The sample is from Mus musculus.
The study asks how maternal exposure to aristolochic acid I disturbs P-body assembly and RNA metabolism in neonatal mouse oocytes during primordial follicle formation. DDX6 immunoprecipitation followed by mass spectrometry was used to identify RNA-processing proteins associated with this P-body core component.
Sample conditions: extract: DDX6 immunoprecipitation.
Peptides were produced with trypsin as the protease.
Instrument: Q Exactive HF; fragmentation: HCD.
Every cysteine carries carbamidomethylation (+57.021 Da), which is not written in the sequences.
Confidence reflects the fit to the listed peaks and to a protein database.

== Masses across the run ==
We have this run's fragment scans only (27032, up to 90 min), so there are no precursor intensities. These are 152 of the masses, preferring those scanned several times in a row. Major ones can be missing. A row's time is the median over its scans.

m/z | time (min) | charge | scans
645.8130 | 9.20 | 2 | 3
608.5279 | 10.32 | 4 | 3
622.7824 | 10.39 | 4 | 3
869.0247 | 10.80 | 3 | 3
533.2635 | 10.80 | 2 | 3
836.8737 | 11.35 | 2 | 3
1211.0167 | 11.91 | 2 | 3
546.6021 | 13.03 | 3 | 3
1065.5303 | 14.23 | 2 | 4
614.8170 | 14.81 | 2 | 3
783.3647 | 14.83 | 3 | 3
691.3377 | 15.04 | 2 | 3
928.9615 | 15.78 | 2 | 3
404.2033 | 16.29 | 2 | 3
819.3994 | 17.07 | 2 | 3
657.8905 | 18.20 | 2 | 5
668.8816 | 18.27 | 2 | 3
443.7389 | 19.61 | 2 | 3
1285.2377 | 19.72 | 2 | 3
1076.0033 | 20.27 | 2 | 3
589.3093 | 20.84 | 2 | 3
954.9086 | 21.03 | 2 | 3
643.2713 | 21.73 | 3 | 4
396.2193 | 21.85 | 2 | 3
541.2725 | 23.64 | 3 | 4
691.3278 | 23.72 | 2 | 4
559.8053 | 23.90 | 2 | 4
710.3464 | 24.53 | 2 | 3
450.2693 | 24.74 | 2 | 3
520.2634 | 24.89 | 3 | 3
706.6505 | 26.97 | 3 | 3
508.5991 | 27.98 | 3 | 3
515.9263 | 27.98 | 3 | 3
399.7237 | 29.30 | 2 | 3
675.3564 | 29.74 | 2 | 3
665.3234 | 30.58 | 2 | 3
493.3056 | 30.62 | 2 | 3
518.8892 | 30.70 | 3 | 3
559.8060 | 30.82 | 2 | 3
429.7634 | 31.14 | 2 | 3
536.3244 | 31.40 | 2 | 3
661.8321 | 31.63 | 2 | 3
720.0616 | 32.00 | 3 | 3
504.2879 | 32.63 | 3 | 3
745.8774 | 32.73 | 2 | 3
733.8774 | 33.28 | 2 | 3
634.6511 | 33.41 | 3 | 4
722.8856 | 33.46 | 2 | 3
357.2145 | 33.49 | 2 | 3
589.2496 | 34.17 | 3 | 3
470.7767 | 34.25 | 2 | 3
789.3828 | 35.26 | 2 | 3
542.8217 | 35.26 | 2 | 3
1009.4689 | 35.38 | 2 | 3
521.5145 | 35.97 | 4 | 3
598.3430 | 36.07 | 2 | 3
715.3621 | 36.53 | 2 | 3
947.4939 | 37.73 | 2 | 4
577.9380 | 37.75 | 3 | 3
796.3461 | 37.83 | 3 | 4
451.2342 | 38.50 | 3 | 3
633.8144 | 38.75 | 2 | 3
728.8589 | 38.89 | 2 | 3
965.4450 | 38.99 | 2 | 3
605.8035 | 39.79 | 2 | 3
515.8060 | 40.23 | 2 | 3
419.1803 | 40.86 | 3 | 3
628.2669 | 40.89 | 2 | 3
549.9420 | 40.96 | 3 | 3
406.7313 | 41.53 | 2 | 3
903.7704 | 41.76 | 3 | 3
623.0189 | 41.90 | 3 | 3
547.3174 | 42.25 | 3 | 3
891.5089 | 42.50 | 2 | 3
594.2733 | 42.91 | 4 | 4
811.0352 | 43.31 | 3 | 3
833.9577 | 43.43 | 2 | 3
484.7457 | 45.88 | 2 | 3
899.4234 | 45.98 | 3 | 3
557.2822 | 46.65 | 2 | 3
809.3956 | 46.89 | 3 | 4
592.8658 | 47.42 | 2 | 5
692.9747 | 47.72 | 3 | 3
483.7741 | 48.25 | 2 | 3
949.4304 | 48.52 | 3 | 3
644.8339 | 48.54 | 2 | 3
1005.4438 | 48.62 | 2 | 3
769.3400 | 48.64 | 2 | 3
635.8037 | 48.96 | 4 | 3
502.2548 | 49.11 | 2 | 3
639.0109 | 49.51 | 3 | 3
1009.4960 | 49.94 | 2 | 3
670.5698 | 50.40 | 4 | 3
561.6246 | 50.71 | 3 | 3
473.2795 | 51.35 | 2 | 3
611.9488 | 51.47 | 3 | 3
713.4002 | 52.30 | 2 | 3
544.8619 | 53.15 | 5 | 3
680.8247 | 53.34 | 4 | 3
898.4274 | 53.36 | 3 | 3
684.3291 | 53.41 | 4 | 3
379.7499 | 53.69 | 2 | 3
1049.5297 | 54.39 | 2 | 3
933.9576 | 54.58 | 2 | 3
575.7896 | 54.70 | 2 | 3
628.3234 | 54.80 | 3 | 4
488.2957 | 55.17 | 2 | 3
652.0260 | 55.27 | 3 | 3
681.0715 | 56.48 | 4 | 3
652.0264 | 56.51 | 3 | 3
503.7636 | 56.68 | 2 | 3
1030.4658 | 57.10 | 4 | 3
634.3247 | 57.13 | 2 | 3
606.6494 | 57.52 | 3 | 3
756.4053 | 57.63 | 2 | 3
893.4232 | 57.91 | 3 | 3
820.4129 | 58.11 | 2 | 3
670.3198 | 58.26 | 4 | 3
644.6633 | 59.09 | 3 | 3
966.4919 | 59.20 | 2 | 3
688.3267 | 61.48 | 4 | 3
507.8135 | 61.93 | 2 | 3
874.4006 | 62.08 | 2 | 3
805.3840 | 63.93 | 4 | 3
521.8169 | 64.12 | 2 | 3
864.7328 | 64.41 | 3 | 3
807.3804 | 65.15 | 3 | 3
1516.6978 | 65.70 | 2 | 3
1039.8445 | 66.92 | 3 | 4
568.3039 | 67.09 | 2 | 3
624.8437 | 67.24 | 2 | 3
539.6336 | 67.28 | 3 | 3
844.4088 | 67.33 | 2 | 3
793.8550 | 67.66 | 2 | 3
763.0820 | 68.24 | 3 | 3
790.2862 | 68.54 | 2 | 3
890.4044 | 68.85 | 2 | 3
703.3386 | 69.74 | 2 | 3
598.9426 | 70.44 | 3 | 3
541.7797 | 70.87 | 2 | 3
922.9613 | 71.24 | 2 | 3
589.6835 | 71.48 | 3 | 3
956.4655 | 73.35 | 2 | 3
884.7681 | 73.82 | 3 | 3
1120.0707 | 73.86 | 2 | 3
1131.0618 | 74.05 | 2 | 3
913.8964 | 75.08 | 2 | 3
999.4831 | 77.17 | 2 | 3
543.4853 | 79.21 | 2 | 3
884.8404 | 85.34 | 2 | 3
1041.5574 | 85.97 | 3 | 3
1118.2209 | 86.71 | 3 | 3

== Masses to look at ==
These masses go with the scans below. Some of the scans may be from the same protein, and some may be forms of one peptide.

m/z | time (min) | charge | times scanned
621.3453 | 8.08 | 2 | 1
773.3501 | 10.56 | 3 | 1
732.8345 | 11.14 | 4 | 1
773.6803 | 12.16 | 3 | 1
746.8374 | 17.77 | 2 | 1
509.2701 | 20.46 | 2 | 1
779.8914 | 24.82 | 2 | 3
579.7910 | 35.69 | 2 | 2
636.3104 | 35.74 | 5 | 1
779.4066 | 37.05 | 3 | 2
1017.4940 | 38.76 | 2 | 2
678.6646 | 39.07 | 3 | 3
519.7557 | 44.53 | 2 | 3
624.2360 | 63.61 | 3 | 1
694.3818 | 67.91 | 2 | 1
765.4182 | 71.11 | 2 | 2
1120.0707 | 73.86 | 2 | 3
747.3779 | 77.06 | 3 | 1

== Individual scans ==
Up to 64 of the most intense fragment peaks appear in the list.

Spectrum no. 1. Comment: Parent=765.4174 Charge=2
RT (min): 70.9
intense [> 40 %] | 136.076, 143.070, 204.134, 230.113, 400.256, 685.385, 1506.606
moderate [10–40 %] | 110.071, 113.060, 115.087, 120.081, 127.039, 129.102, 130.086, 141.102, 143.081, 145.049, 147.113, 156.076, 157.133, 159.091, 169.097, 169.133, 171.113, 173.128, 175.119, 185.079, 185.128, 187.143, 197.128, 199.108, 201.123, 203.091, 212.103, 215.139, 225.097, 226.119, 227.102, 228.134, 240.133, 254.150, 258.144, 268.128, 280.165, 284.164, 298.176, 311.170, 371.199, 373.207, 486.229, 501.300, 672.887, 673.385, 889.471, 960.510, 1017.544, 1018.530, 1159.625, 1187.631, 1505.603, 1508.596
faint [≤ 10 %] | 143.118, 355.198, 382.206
Peptide call: AASLGLGAGFPSTPVGK [0.99]
From: Protein LSM14 homolog B (Lsm14b, Q8CGC4)
Annotated peaks:
115.087: a2
120.081: immonium F
129.102: y1-H2O
130.086: y1-NH3
143.081: b2
147.113: y1
204.134: y2
212.103: b3-H2O
228.134: GLG internal
230.113: b3
240.133: SLG-H2O internal
254.150: PVG internal
258.144: SLG internal
280.165: TPV-H2O internal
298.176: TPV internal
355.198: TPVG internal
382.206: b5-H2O
400.256: y4
501.300: y5
685.385: y7
889.471: y9
960.510: y10
1017.544: y11
1187.631: y13

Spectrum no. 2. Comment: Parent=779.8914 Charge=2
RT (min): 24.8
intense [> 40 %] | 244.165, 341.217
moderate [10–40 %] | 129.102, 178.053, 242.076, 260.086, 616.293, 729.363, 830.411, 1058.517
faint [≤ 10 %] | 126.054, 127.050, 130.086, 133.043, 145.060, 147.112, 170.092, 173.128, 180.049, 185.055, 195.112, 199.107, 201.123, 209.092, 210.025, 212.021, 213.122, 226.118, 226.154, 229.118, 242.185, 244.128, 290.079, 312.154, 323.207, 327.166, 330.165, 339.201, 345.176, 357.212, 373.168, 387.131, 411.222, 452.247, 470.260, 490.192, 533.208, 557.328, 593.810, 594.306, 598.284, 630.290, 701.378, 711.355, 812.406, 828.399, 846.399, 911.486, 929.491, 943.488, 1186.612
Peptide call: GSDIKDITVCEPPK [0.65]; GSDIKDLTVCEPPK [0.30]
Mass alone cannot separate the I and L versions.
From: Protein LSM14 homolog B (Lsm14b, Q8CGC4) (or a close relative)
Annotated peaks for the leading candidate:
127.050: b2-H2O
129.102: y1-H2O
130.086: y1-NH3
133.043: immonium C(cam)
145.060: b2
147.112: y1
173.128: TV-CO internal
195.112: PP internal
201.123: TV internal
226.154: y2-H2O
229.118: DI internal
242.076: b3-H2O
242.185: IK internal
244.128: KD internal
244.165: y2
260.086: b3
290.079: CE internal
312.154: DIT-H2O internal
323.207: y3-H2O
330.165: DIT internal
341.217: y3
345.176: a4
357.212: DIK internal
373.168: b4
387.131: CEP internal
452.247: y4-H2O
470.260: y4
490.192: TVCE internal
593.810: y10(2+)
598.284: b6-H2O
616.293: b6
630.290: y5
812.406: b8-H2O
911.486: b9-H2O
929.491: b9
943.488: y8
1058.517: y9
1186.612: y10

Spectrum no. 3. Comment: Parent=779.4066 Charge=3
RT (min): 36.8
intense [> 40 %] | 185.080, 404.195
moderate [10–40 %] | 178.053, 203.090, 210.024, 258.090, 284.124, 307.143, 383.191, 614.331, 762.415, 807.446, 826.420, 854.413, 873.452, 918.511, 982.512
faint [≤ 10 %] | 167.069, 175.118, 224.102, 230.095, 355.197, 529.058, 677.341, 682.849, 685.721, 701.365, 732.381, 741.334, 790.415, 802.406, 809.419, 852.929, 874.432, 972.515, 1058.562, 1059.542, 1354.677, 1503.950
Peptide call: M[+15.9949]ERPGPGIKPGEVVATSPLPCK [0.85]; something else [0.15]
From: Inositol-3-phosphate synthase 1 (Isyna1, Q9JHU9)
Annotated peaks:
230.095: PC-CO internal
258.090: PC internal
284.124: PGE internal
307.143: y2
383.191: PGEV internal
404.195: y3
614.331: y5
682.849: b13(2+)
701.365: y6
732.381: b14(2+)
741.334: b7
790.415: b8-CH4SO
802.406: y7
809.419: b16-H2O(2+)
826.420: a8
852.929: b17-H2O(2+)
854.413: b8
873.452: y8
918.511: b9-CH4SO
972.515: y9
982.512: b9
1354.677: y13

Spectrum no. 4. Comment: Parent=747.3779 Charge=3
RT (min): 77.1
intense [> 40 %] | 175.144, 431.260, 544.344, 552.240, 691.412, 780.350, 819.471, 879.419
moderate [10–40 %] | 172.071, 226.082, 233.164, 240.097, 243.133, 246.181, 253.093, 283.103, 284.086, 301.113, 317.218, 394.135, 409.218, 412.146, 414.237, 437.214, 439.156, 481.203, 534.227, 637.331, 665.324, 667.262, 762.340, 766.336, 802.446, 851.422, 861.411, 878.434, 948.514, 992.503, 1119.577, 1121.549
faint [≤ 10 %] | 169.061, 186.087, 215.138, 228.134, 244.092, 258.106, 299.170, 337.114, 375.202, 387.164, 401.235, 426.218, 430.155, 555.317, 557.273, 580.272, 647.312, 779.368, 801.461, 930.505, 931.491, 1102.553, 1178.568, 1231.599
Peptide call: none found

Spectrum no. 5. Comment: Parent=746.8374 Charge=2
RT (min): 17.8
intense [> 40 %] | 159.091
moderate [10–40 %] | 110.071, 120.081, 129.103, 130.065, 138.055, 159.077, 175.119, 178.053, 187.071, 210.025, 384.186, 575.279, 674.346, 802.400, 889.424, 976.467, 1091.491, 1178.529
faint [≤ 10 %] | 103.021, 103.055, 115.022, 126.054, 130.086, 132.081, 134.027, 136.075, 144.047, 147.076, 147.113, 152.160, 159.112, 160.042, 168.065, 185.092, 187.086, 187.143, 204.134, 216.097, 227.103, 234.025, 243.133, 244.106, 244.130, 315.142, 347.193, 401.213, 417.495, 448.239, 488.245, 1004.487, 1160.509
Peptide call: AGWSDSSQVSSPER [0.99]
From: Caprin-2 (Caprin2, Q05A80)
Annotated peaks:
159.091: immonium W
175.119: y1
185.092: SP internal
216.097: SQ internal
227.103: PE internal
244.106: GW internal
315.142: b3
384.186: y3-NH3
401.213: y3
488.245: y4
575.279: y5
674.346: y6
802.400: y7
889.424: y8
976.467: y9
1091.491: y10
1160.509: y11-H2O
1178.529: y11

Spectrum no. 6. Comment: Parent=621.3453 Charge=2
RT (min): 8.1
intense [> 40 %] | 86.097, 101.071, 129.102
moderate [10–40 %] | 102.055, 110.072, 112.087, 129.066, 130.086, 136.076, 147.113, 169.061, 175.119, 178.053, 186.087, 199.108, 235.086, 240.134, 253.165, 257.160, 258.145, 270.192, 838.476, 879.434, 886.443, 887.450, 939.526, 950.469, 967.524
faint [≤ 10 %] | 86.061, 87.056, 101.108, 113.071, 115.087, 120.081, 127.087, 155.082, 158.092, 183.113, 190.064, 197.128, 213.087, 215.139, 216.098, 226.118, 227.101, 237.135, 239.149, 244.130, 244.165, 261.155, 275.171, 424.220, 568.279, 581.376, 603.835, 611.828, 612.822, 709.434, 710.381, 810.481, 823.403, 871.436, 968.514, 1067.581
Peptide call: LRPTLQEEQK [0.99]
From: Caprin-2 (Caprin2, Q05A80)
Annotated peaks:
86.097: immonium L/I
101.071: immonium Q
101.108: immonium K
102.055: immonium E
112.087: immonium R-NH3
129.102: y1-H2O
130.086: y1-NH3
147.113: y1
253.165: b2-NH3
257.160: y2-H2O
258.145: y2-NH3
270.192: b2
275.171: y2
581.376: b5
709.434: b6
810.481: a7
838.476: b7
939.526: a8
967.524: b8

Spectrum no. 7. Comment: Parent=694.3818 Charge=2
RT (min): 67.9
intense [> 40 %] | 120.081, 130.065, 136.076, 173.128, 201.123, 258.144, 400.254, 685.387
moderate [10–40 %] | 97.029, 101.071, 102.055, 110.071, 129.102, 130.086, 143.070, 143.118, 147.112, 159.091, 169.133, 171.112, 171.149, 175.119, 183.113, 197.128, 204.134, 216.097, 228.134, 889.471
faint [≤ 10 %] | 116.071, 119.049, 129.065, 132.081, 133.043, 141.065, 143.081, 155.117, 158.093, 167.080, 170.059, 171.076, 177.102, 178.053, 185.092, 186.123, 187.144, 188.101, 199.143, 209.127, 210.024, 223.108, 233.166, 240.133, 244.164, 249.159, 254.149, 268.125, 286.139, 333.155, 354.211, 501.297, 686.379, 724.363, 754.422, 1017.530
Relative to scan 1, the neutral mass is about 142.07 Da lighter. Recurring here: that scan's y1, y2, y4, y5, y7, y9 and y11.
Peptide call: SLGLGAGFPSTPVGK [0.99]
From: Protein LSM14 homolog B (Lsm14b, Q8CGC4)
Annotated peaks:
101.071: GA-CO internal
120.081: immonium F
129.065: GA internal
129.102: y1-H2O
130.086: y1-NH3
143.118: LG-CO internal
147.112: y1
167.080: PS-H2O internal
169.133: PV-CO internal
171.112: LG internal
173.128: a2
183.113: b2-H2O
185.092: PS internal
186.123: y2-H2O
197.128: PV internal
201.123: b2
204.134: y2
228.134: GLG internal
240.133: b3-H2O
254.149: PVG internal
258.144: b3
286.139: PST internal
333.155: GAGF internal
400.254: y4
501.297: y5
685.387: y7
889.471: y9
1017.530: y11

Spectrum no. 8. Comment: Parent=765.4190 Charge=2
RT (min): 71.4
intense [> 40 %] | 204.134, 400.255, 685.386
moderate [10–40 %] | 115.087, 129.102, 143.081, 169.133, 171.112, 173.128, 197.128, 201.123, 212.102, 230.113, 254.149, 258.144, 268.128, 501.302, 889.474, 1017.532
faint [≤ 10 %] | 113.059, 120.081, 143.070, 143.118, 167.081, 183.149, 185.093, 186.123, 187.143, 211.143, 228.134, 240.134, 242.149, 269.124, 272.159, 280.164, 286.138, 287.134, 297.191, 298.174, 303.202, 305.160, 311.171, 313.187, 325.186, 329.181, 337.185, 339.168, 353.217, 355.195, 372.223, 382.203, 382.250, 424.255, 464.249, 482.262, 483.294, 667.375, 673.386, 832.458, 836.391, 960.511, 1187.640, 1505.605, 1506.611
The same precursor as scan 1. Shared peaks include that scan's y2, y4, y5, y7, y9, y10, y11 and y13.
Peptide call: AASLGLGAGFPSTPVGK [0.99]
From: Protein LSM14 homolog B (Lsm14b, Q8CGC4)
Annotated peaks:
115.087: a2
120.081: immonium F
129.102: y1-H2O
143.081: b2
143.118: LG-CO internal
167.081: PS-H2O internal
169.133: PV-CO internal
171.112: LG internal
173.128: SL-CO internal
185.093: PS internal
186.123: y2-H2O
197.128: PV internal
201.123: SL internal
204.134: y2
212.102: b3-H2O
228.134: GLG internal
230.113: b3
240.134: SLG-H2O internal
242.149: LGA internal
254.149: PVG internal
258.144: SLG internal
268.128: PST-H2O internal
272.159: ASL internal
280.164: TPV-H2O internal
286.138: PST internal
298.174: TPV internal
303.202: y3
325.186: b4-H2O
329.181: ASLG internal
355.195: TPVG internal
400.255: y4
482.262: PSTPV internal
483.294: y5-H2O
501.302: y5
667.375: y7-H2O
685.386: y7
832.458: y8
889.474: y9
960.511: y10
1017.532: y11
1187.640: y13

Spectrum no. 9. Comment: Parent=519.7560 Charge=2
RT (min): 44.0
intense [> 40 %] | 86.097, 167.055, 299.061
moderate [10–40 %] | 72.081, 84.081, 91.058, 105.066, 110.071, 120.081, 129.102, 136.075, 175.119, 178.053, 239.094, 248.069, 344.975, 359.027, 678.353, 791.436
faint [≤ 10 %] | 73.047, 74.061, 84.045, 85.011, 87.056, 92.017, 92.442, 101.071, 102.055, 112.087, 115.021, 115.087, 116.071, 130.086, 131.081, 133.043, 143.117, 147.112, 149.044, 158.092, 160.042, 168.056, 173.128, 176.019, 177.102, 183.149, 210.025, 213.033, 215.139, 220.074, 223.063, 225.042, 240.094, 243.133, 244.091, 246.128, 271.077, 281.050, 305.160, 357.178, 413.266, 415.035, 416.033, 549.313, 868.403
Peptide call: SCIENIFR [0.99]
From: Inositol-3-phosphate synthase 1 (Isyna1, Q9JHU9)
Annotated peaks:
84.045: immonium E-H2O
86.097: immonium L/I
87.056: immonium N
102.055: immonium E
112.087: immonium R-NH3
120.081: immonium F
133.043: immonium C(cam)
158.092: y1-NH3
175.119: y1
220.074: a2
248.069: b2
305.160: y2-NH3
357.178: IEN internal
549.313: y4
678.353: y5
791.436: y6

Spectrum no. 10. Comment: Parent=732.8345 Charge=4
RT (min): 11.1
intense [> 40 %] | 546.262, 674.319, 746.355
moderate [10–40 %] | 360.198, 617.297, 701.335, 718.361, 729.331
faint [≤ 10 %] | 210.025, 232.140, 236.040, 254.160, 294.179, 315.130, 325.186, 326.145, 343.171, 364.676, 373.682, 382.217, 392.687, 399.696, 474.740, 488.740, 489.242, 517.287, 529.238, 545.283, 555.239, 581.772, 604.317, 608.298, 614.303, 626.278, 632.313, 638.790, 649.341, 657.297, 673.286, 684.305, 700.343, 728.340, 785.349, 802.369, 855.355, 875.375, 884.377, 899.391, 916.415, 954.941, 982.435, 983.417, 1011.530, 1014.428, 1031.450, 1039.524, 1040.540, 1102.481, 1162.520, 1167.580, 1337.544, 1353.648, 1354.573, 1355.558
Peptide call: RPQYSNPPVQGEVMENADNQGAGEQGR [0.99]
From: MYB-1a (Ybx1, Q60950)
Annotated peaks:
232.140: y2
254.160: b2
294.179: PPV internal
315.130: QGE internal
325.186: PVQ internal
343.171: y3-NH3
360.198: y3
364.676: b6-H2O(2+)
373.682: b6(2+)
382.217: b3
392.687: y8-H2O(2+)
489.242: y4
517.287: a4
529.238: y5-NH3
545.283: b4
546.262: y5
604.317: a5
608.298: PPVQGE internal
614.303: b5-H2O
617.297: y6
632.313: b5
657.297: y7-NH3
673.286: y13(2+)
674.319: y7
718.361: a6
728.340: prec-H2O(4+)
729.331: b6-NH3
746.355: b6
785.349: y8-NH3
802.369: y8
899.391: y9-NH3
916.415: y9
1011.530: a9
1014.428: y10-NH3
1031.450: y10
1039.524: b9
1102.481: y11
1167.580: b10
1353.648: b12

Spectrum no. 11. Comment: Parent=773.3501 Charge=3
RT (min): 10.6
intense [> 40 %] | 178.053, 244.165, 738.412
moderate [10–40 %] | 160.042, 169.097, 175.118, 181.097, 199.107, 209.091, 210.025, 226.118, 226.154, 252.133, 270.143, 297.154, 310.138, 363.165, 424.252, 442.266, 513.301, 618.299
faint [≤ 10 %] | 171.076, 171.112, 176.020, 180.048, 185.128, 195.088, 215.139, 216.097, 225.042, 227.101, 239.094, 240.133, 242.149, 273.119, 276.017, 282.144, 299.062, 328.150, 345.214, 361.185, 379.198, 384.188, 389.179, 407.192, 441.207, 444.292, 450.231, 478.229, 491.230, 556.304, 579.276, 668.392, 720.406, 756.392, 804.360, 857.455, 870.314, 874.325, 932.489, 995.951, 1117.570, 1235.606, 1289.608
Peptide call: EPTPATNGCTGDANGHPQAPTPK [0.99]
From: Inositol-3-phosphate synthase 1 (Isyna1, Q9JHU9)
Annotated peaks:
169.097: PA internal
195.088: GH internal
199.107: a2
209.091: b2-H2O
216.097: TN internal
226.118: PQ internal
226.154: y2-H2O
227.101: b2
244.165: y2
252.133: TPA-H2O internal
270.143: TPA internal
273.119: TNG internal
297.154: PQA internal
310.138: b3-H2O
328.150: b3
345.214: y3
384.188: PATN internal
407.192: b4-H2O
424.252: y4-H2O
441.207: PATNG internal
442.266: y4
478.229: b5-H2O
513.301: y5
579.276: b6-H2O
720.406: y7-H2O
738.412: y7
804.360: y16(2+)
857.455: y8-H2O
932.489: y9
995.951: y20(2+)
1117.570: y11
1289.608: y13

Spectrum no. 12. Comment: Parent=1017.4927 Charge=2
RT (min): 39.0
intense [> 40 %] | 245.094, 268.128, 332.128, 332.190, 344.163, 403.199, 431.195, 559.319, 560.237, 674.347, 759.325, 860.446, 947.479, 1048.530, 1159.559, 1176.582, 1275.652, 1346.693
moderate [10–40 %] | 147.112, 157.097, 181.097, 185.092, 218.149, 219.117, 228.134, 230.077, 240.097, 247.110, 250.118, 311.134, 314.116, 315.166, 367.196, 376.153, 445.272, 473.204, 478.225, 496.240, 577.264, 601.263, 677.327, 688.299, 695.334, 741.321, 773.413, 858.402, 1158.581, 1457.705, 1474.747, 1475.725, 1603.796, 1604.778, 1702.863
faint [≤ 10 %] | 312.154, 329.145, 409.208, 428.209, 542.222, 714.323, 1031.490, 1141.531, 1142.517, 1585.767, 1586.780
Peptide call: SPM[+15.9949]VEQAVQTSSVDNLNAK [0.99]
From: Protein LSM14 homolog B (Lsm14b, Q8CGC4)
Annotated peaks:
147.112: y1
157.097: a2
185.092: b2
218.149: y2
219.117: M[+15.9949]V-CO internal
228.134: VQ internal
230.077: DN internal
245.094: PM[+15.9949] internal
247.110: M[+15.9949]V internal
268.128: b3-CH4SO
311.134: EQA-H2O internal
314.116: b3-H2O
315.166: y3-NH3
329.145: EQA internal
332.128: b3
332.190: y3
344.163: PM[+15.9949]V internal
367.196: b4-CH4SO
376.153: M[+15.9949]VE internal
403.199: a4
431.195: b4
445.272: y4
473.204: PM[+15.9949]VE internal
496.240: b5-CH4SO
542.222: b5-H2O
559.319: y5
560.237: b5
601.263: PM[+15.9949]VEQ internal
674.347: y6
688.299: b6
695.334: b7-CH4SO
741.321: b7-H2O
759.325: b7
773.413: y7
858.402: b8
860.446: y8
947.479: y9
1031.490: y10-NH3
1048.530: y10
1158.581: y11-H2O
1159.559: y11-NH3
1176.582: y11
1275.652: y12
1346.693: y13
1474.747: y14
1585.767: y15-H2O
1586.780: y15-NH3
1603.796: y15
1702.863: y16

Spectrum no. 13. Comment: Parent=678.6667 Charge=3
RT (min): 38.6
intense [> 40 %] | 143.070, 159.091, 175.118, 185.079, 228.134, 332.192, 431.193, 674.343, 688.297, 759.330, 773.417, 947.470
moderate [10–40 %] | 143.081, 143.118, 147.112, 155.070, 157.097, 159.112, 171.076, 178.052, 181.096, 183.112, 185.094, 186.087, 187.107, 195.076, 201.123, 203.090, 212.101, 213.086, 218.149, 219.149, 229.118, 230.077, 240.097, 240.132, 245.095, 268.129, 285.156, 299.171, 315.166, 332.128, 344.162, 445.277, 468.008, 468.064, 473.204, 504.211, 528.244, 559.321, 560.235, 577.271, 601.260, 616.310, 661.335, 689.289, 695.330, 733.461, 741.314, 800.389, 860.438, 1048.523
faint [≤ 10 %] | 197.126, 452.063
The same neutral mass as scan 12, at another charge and at about the same time. Shared peaks include scan 12's y3, y4, y5, y6, y7, y8, y9 and y10.
Peptide call: SPM[+15.9949]VEQAVQTSSVDNLNAK [0.99]
From: Protein LSM14 homolog B (Lsm14b, Q8CGC4)
Annotated peaks:
147.112: y1
157.097: a2
159.112: SV-CO internal
185.094: b2
186.087: NA internal
187.107: SV internal
201.123: y2-NH3
218.149: y2
228.134: VQ internal
229.118: VE internal
230.077: DN internal
245.095: PM[+15.9949] internal
268.129: b3-CH4SO
299.171: QAV internal
315.166: y3-NH3
332.128: b3
332.192: y3
344.162: PM[+15.9949]V internal
431.193: b4
445.277: y4
473.204: PM[+15.9949]VE internal
504.211: M[+15.9949]VEQ internal
559.321: y5
560.235: b5
601.260: PM[+15.9949]VEQ internal
674.343: y6
688.297: b6
695.330: b7-CH4SO
741.314: b7-H2O
759.330: b7
773.417: y7
860.438: y8
947.470: y9
1048.523: y10

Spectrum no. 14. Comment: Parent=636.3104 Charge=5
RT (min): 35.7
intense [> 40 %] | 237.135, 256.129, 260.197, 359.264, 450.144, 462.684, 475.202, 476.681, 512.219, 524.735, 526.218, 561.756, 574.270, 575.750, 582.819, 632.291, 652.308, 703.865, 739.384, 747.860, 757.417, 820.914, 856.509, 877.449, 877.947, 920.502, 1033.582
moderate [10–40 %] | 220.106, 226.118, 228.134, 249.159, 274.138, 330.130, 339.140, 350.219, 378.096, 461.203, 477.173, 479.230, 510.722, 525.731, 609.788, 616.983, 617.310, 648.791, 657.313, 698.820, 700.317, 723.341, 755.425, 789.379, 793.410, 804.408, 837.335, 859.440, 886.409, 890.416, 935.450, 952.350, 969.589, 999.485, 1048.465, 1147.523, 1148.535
Peptide call: SSVVDDM[+15.9949]VHSNHVLYAPGERPDHCVVIK selected as M+1 [0.80]; SSVVDDM[+15.9949]VHSN[+0.9840]HVLYAPGERPDHCVVIK [0.10]
The 1 Da shift has two readings: isotope or deamidation.
From: Inositol-3-phosphate synthase 1 (Isyna1, Q9JHU9)
Annotated peaks for the leading candidate:
226.118: APG internal
256.129: b3-H2O
260.197: y2
274.138: b3
330.130: VDD internal
339.140: HSN internal
350.219: HVL internal
359.264: y3
378.096: DDM[+15.9949] internal
652.308: PGERPD internal
703.865: y12(2+)
739.384: y13(2+)
755.425: y6
820.914: y14(2+)
877.449: y15(2+)
877.947: y15(2+) 13C
935.450: y24(3+)

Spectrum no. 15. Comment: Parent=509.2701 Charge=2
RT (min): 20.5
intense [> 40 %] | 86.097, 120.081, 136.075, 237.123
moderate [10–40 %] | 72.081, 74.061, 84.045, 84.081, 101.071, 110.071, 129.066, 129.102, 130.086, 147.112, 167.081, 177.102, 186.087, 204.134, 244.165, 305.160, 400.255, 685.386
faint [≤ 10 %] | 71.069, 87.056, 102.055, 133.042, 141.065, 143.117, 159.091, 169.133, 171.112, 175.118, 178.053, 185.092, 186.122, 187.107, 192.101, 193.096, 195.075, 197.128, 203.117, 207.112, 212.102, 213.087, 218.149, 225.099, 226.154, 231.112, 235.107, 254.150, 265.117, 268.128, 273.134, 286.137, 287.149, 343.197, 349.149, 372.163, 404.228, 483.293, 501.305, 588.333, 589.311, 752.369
Against scan 7, the neutral mass is about 370.22 Da lighter. Shared peaks include scan 7's y1, y2, y4, y5 and y7.
Peptide call: GAGFPSTPVGK [0.99]
From: Protein LSM14 homolog B (Lsm14b, Q8CGC4)
Annotated peaks:
72.081: immonium V
74.061: immonium T
84.081: immonium K-NH3
101.071: a2
120.081: immonium F
129.066: b2
129.102: y1-H2O
130.086: y1-NH3
147.112: y1
186.087: b3
186.122: y2-H2O
187.107: y2-NH3
204.134: y2
254.150: PVG internal
268.128: PST-H2O internal
286.137: PST internal
343.197: y7(2+)
400.255: y4
483.293: y5-H2O
501.305: y5
588.333: y6
685.386: y7

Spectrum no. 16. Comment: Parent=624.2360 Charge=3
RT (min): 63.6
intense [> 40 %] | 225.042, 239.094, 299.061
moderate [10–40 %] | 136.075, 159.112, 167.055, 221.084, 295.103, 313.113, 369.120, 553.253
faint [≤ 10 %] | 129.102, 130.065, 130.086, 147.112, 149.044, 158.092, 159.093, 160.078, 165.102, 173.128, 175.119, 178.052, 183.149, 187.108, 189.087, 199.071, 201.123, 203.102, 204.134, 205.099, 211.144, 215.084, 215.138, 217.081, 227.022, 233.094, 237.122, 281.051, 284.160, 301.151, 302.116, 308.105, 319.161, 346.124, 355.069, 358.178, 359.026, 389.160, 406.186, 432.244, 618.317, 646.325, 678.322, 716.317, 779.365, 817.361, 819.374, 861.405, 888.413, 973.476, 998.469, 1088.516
Peptide call: not identified

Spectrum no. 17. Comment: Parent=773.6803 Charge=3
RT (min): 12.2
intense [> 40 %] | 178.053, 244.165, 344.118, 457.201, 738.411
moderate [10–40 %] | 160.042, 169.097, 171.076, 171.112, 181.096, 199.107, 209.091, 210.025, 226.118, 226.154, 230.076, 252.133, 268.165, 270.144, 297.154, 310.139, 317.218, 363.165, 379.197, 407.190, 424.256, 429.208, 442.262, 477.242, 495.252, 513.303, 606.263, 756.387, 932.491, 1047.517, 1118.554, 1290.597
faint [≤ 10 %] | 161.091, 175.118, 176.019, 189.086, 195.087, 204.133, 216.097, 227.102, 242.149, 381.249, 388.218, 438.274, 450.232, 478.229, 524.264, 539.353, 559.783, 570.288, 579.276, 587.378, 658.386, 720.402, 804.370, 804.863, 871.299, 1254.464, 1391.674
Against scan 11, this peptide measures about 0.99 Da heavier. Shared peaks include scan 11's b2, y2, y4, y5, y7 and y9. Shifted by that mass, divided by the ion's charge: that scan's y11 to 1118.554, y13 to 1290.597, y16(2+) to 804.863.
Peptide call: EPTPATNGCTGDAN[+0.9840]GHPQAPTPK [0.99]
From: Inositol-3-phosphate synthase 1 (Isyna1, Q9JHU9)
Annotated peaks:
199.107: a2
209.091: b2-H2O
226.154: y2-H2O
227.102: b2
244.165: y2
252.133: TPA-H2O internal
270.144: TPA internal
297.154: PQA internal
310.139: b3-H2O
407.190: b4-H2O
424.256: y4-H2O
442.262: y4
478.229: b5-H2O
495.252: PQAPT internal
513.303: y5
524.264: y10(2+)
559.783: y11(2+)
579.276: b6-H2O
720.402: y7-H2O
738.411: y7
804.863: y16(2+)
932.491: y9
1047.517: y10
1118.554: y11
1290.597: y13

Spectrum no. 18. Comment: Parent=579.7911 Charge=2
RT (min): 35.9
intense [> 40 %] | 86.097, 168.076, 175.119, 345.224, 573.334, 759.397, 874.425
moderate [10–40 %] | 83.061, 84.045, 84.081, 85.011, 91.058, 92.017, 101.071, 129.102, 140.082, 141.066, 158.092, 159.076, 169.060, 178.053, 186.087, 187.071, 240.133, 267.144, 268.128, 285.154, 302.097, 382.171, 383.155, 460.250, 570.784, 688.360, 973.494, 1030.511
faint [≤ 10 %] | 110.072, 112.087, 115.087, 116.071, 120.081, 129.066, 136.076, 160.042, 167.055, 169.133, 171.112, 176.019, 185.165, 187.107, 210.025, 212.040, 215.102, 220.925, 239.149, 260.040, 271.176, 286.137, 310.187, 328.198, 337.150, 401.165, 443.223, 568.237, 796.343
Peptide call: unassigned

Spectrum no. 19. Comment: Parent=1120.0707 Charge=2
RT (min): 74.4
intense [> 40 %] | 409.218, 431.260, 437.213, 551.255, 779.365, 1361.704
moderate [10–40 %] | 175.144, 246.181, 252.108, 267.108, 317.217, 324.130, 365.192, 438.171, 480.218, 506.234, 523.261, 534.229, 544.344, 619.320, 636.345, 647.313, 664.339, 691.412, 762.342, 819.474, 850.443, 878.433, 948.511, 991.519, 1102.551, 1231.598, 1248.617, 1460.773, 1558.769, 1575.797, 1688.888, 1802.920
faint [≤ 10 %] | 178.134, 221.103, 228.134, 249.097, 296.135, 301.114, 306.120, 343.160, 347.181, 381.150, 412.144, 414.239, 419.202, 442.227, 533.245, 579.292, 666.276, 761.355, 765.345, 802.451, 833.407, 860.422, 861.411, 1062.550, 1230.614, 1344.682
Peptide call: NKDGHINVQELGDVM[+15.9949]KQLGK [0.45]; something else [0.55]
From: Calm5 protein (Calm5, B9EI00), if the peptide is right
Annotated peaks:
317.217: y3
365.192: HIN internal
761.355: b7-H2O
762.342: b7-NH3
779.365: b7
802.451: y7-NH3
819.474: y7
860.422: b8-H2O
861.411: b8-NH3
878.433: b8
991.519: y9
1230.614: b11-H2O
1231.598: b11-NH3
1248.617: b11
1344.682: y12-NH3
1361.704: y12
1460.773: y13

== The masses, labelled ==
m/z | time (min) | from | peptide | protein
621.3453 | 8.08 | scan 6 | LRPTLQEEQK | Caprin2
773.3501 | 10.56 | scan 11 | EPTPATNGCTGDANGHPQAPTPK | Isyna1
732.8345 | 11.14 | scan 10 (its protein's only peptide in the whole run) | RPQYSNPPVQGEVMENADNQGAGEQGR | Ybx1 (rests on one peptide)
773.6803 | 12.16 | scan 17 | EPTPATNGCTGDAN[+0.9840]GHPQAPTPK | Isyna1
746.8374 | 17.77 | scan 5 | AGWSDSSQVSSPER | Caprin2
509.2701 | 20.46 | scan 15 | GAGFPSTPVGK | Lsm14b
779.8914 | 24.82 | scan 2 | GSDIKDITVCEPPK (I or L uncertain) | Lsm14b (or a close relative)
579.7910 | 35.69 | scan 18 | unknown | -
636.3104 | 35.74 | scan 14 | SSVVDDM[+15.9949]VHSNHVLYAPGERPDHCVVIK selected as M+1 (uncertain) | Isyna1
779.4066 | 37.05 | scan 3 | M[+15.9949]ERPGPGIKPGEVVATSPLPCK | Isyna1
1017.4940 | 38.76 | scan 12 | SPM[+15.9949]VEQAVQTSSVDNLNAK | Lsm14b
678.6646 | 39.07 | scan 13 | SPM[+15.9949]VEQAVQTSSVDNLNAK | Lsm14b
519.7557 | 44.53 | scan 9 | SCIENIFR | Isyna1
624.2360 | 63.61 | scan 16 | unknown | -
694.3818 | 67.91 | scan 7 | SLGLGAGFPSTPVGK | Lsm14b
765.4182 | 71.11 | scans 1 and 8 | AASLGLGAGFPSTPVGK | Lsm14b
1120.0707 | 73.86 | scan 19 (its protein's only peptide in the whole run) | NKDGHINVQELGDVM[+15.9949]KQLGK (only a guess) | Calm5, if the peptide is right (rests on one peptide)
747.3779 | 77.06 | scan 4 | unknown | -

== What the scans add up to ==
- Scans 1, 2, 7, 8, 12, 13 and 15: 5 peptides of Protein LSM14 homolog B (Lsm14b, Q8CGC4). These scans cover residues 71-84 and 137-172 of its 385 residues. 1 of the peptides could also come from a close relative.
- Scans 3, 9, 11, 14 and 17: 4 peptides of Inositol-3-phosphate synthase 1 (Isyna1, Q9JHU9). These scans cover residues 357-384, 484-491, 508-529 and 531-553 of its 557 residues.
- Scans 5 and 6: 2 peptides of Caprin-2 (Caprin2, Q05A80). These scans cover residues 360-369 and 843-856 of its 1031 residues.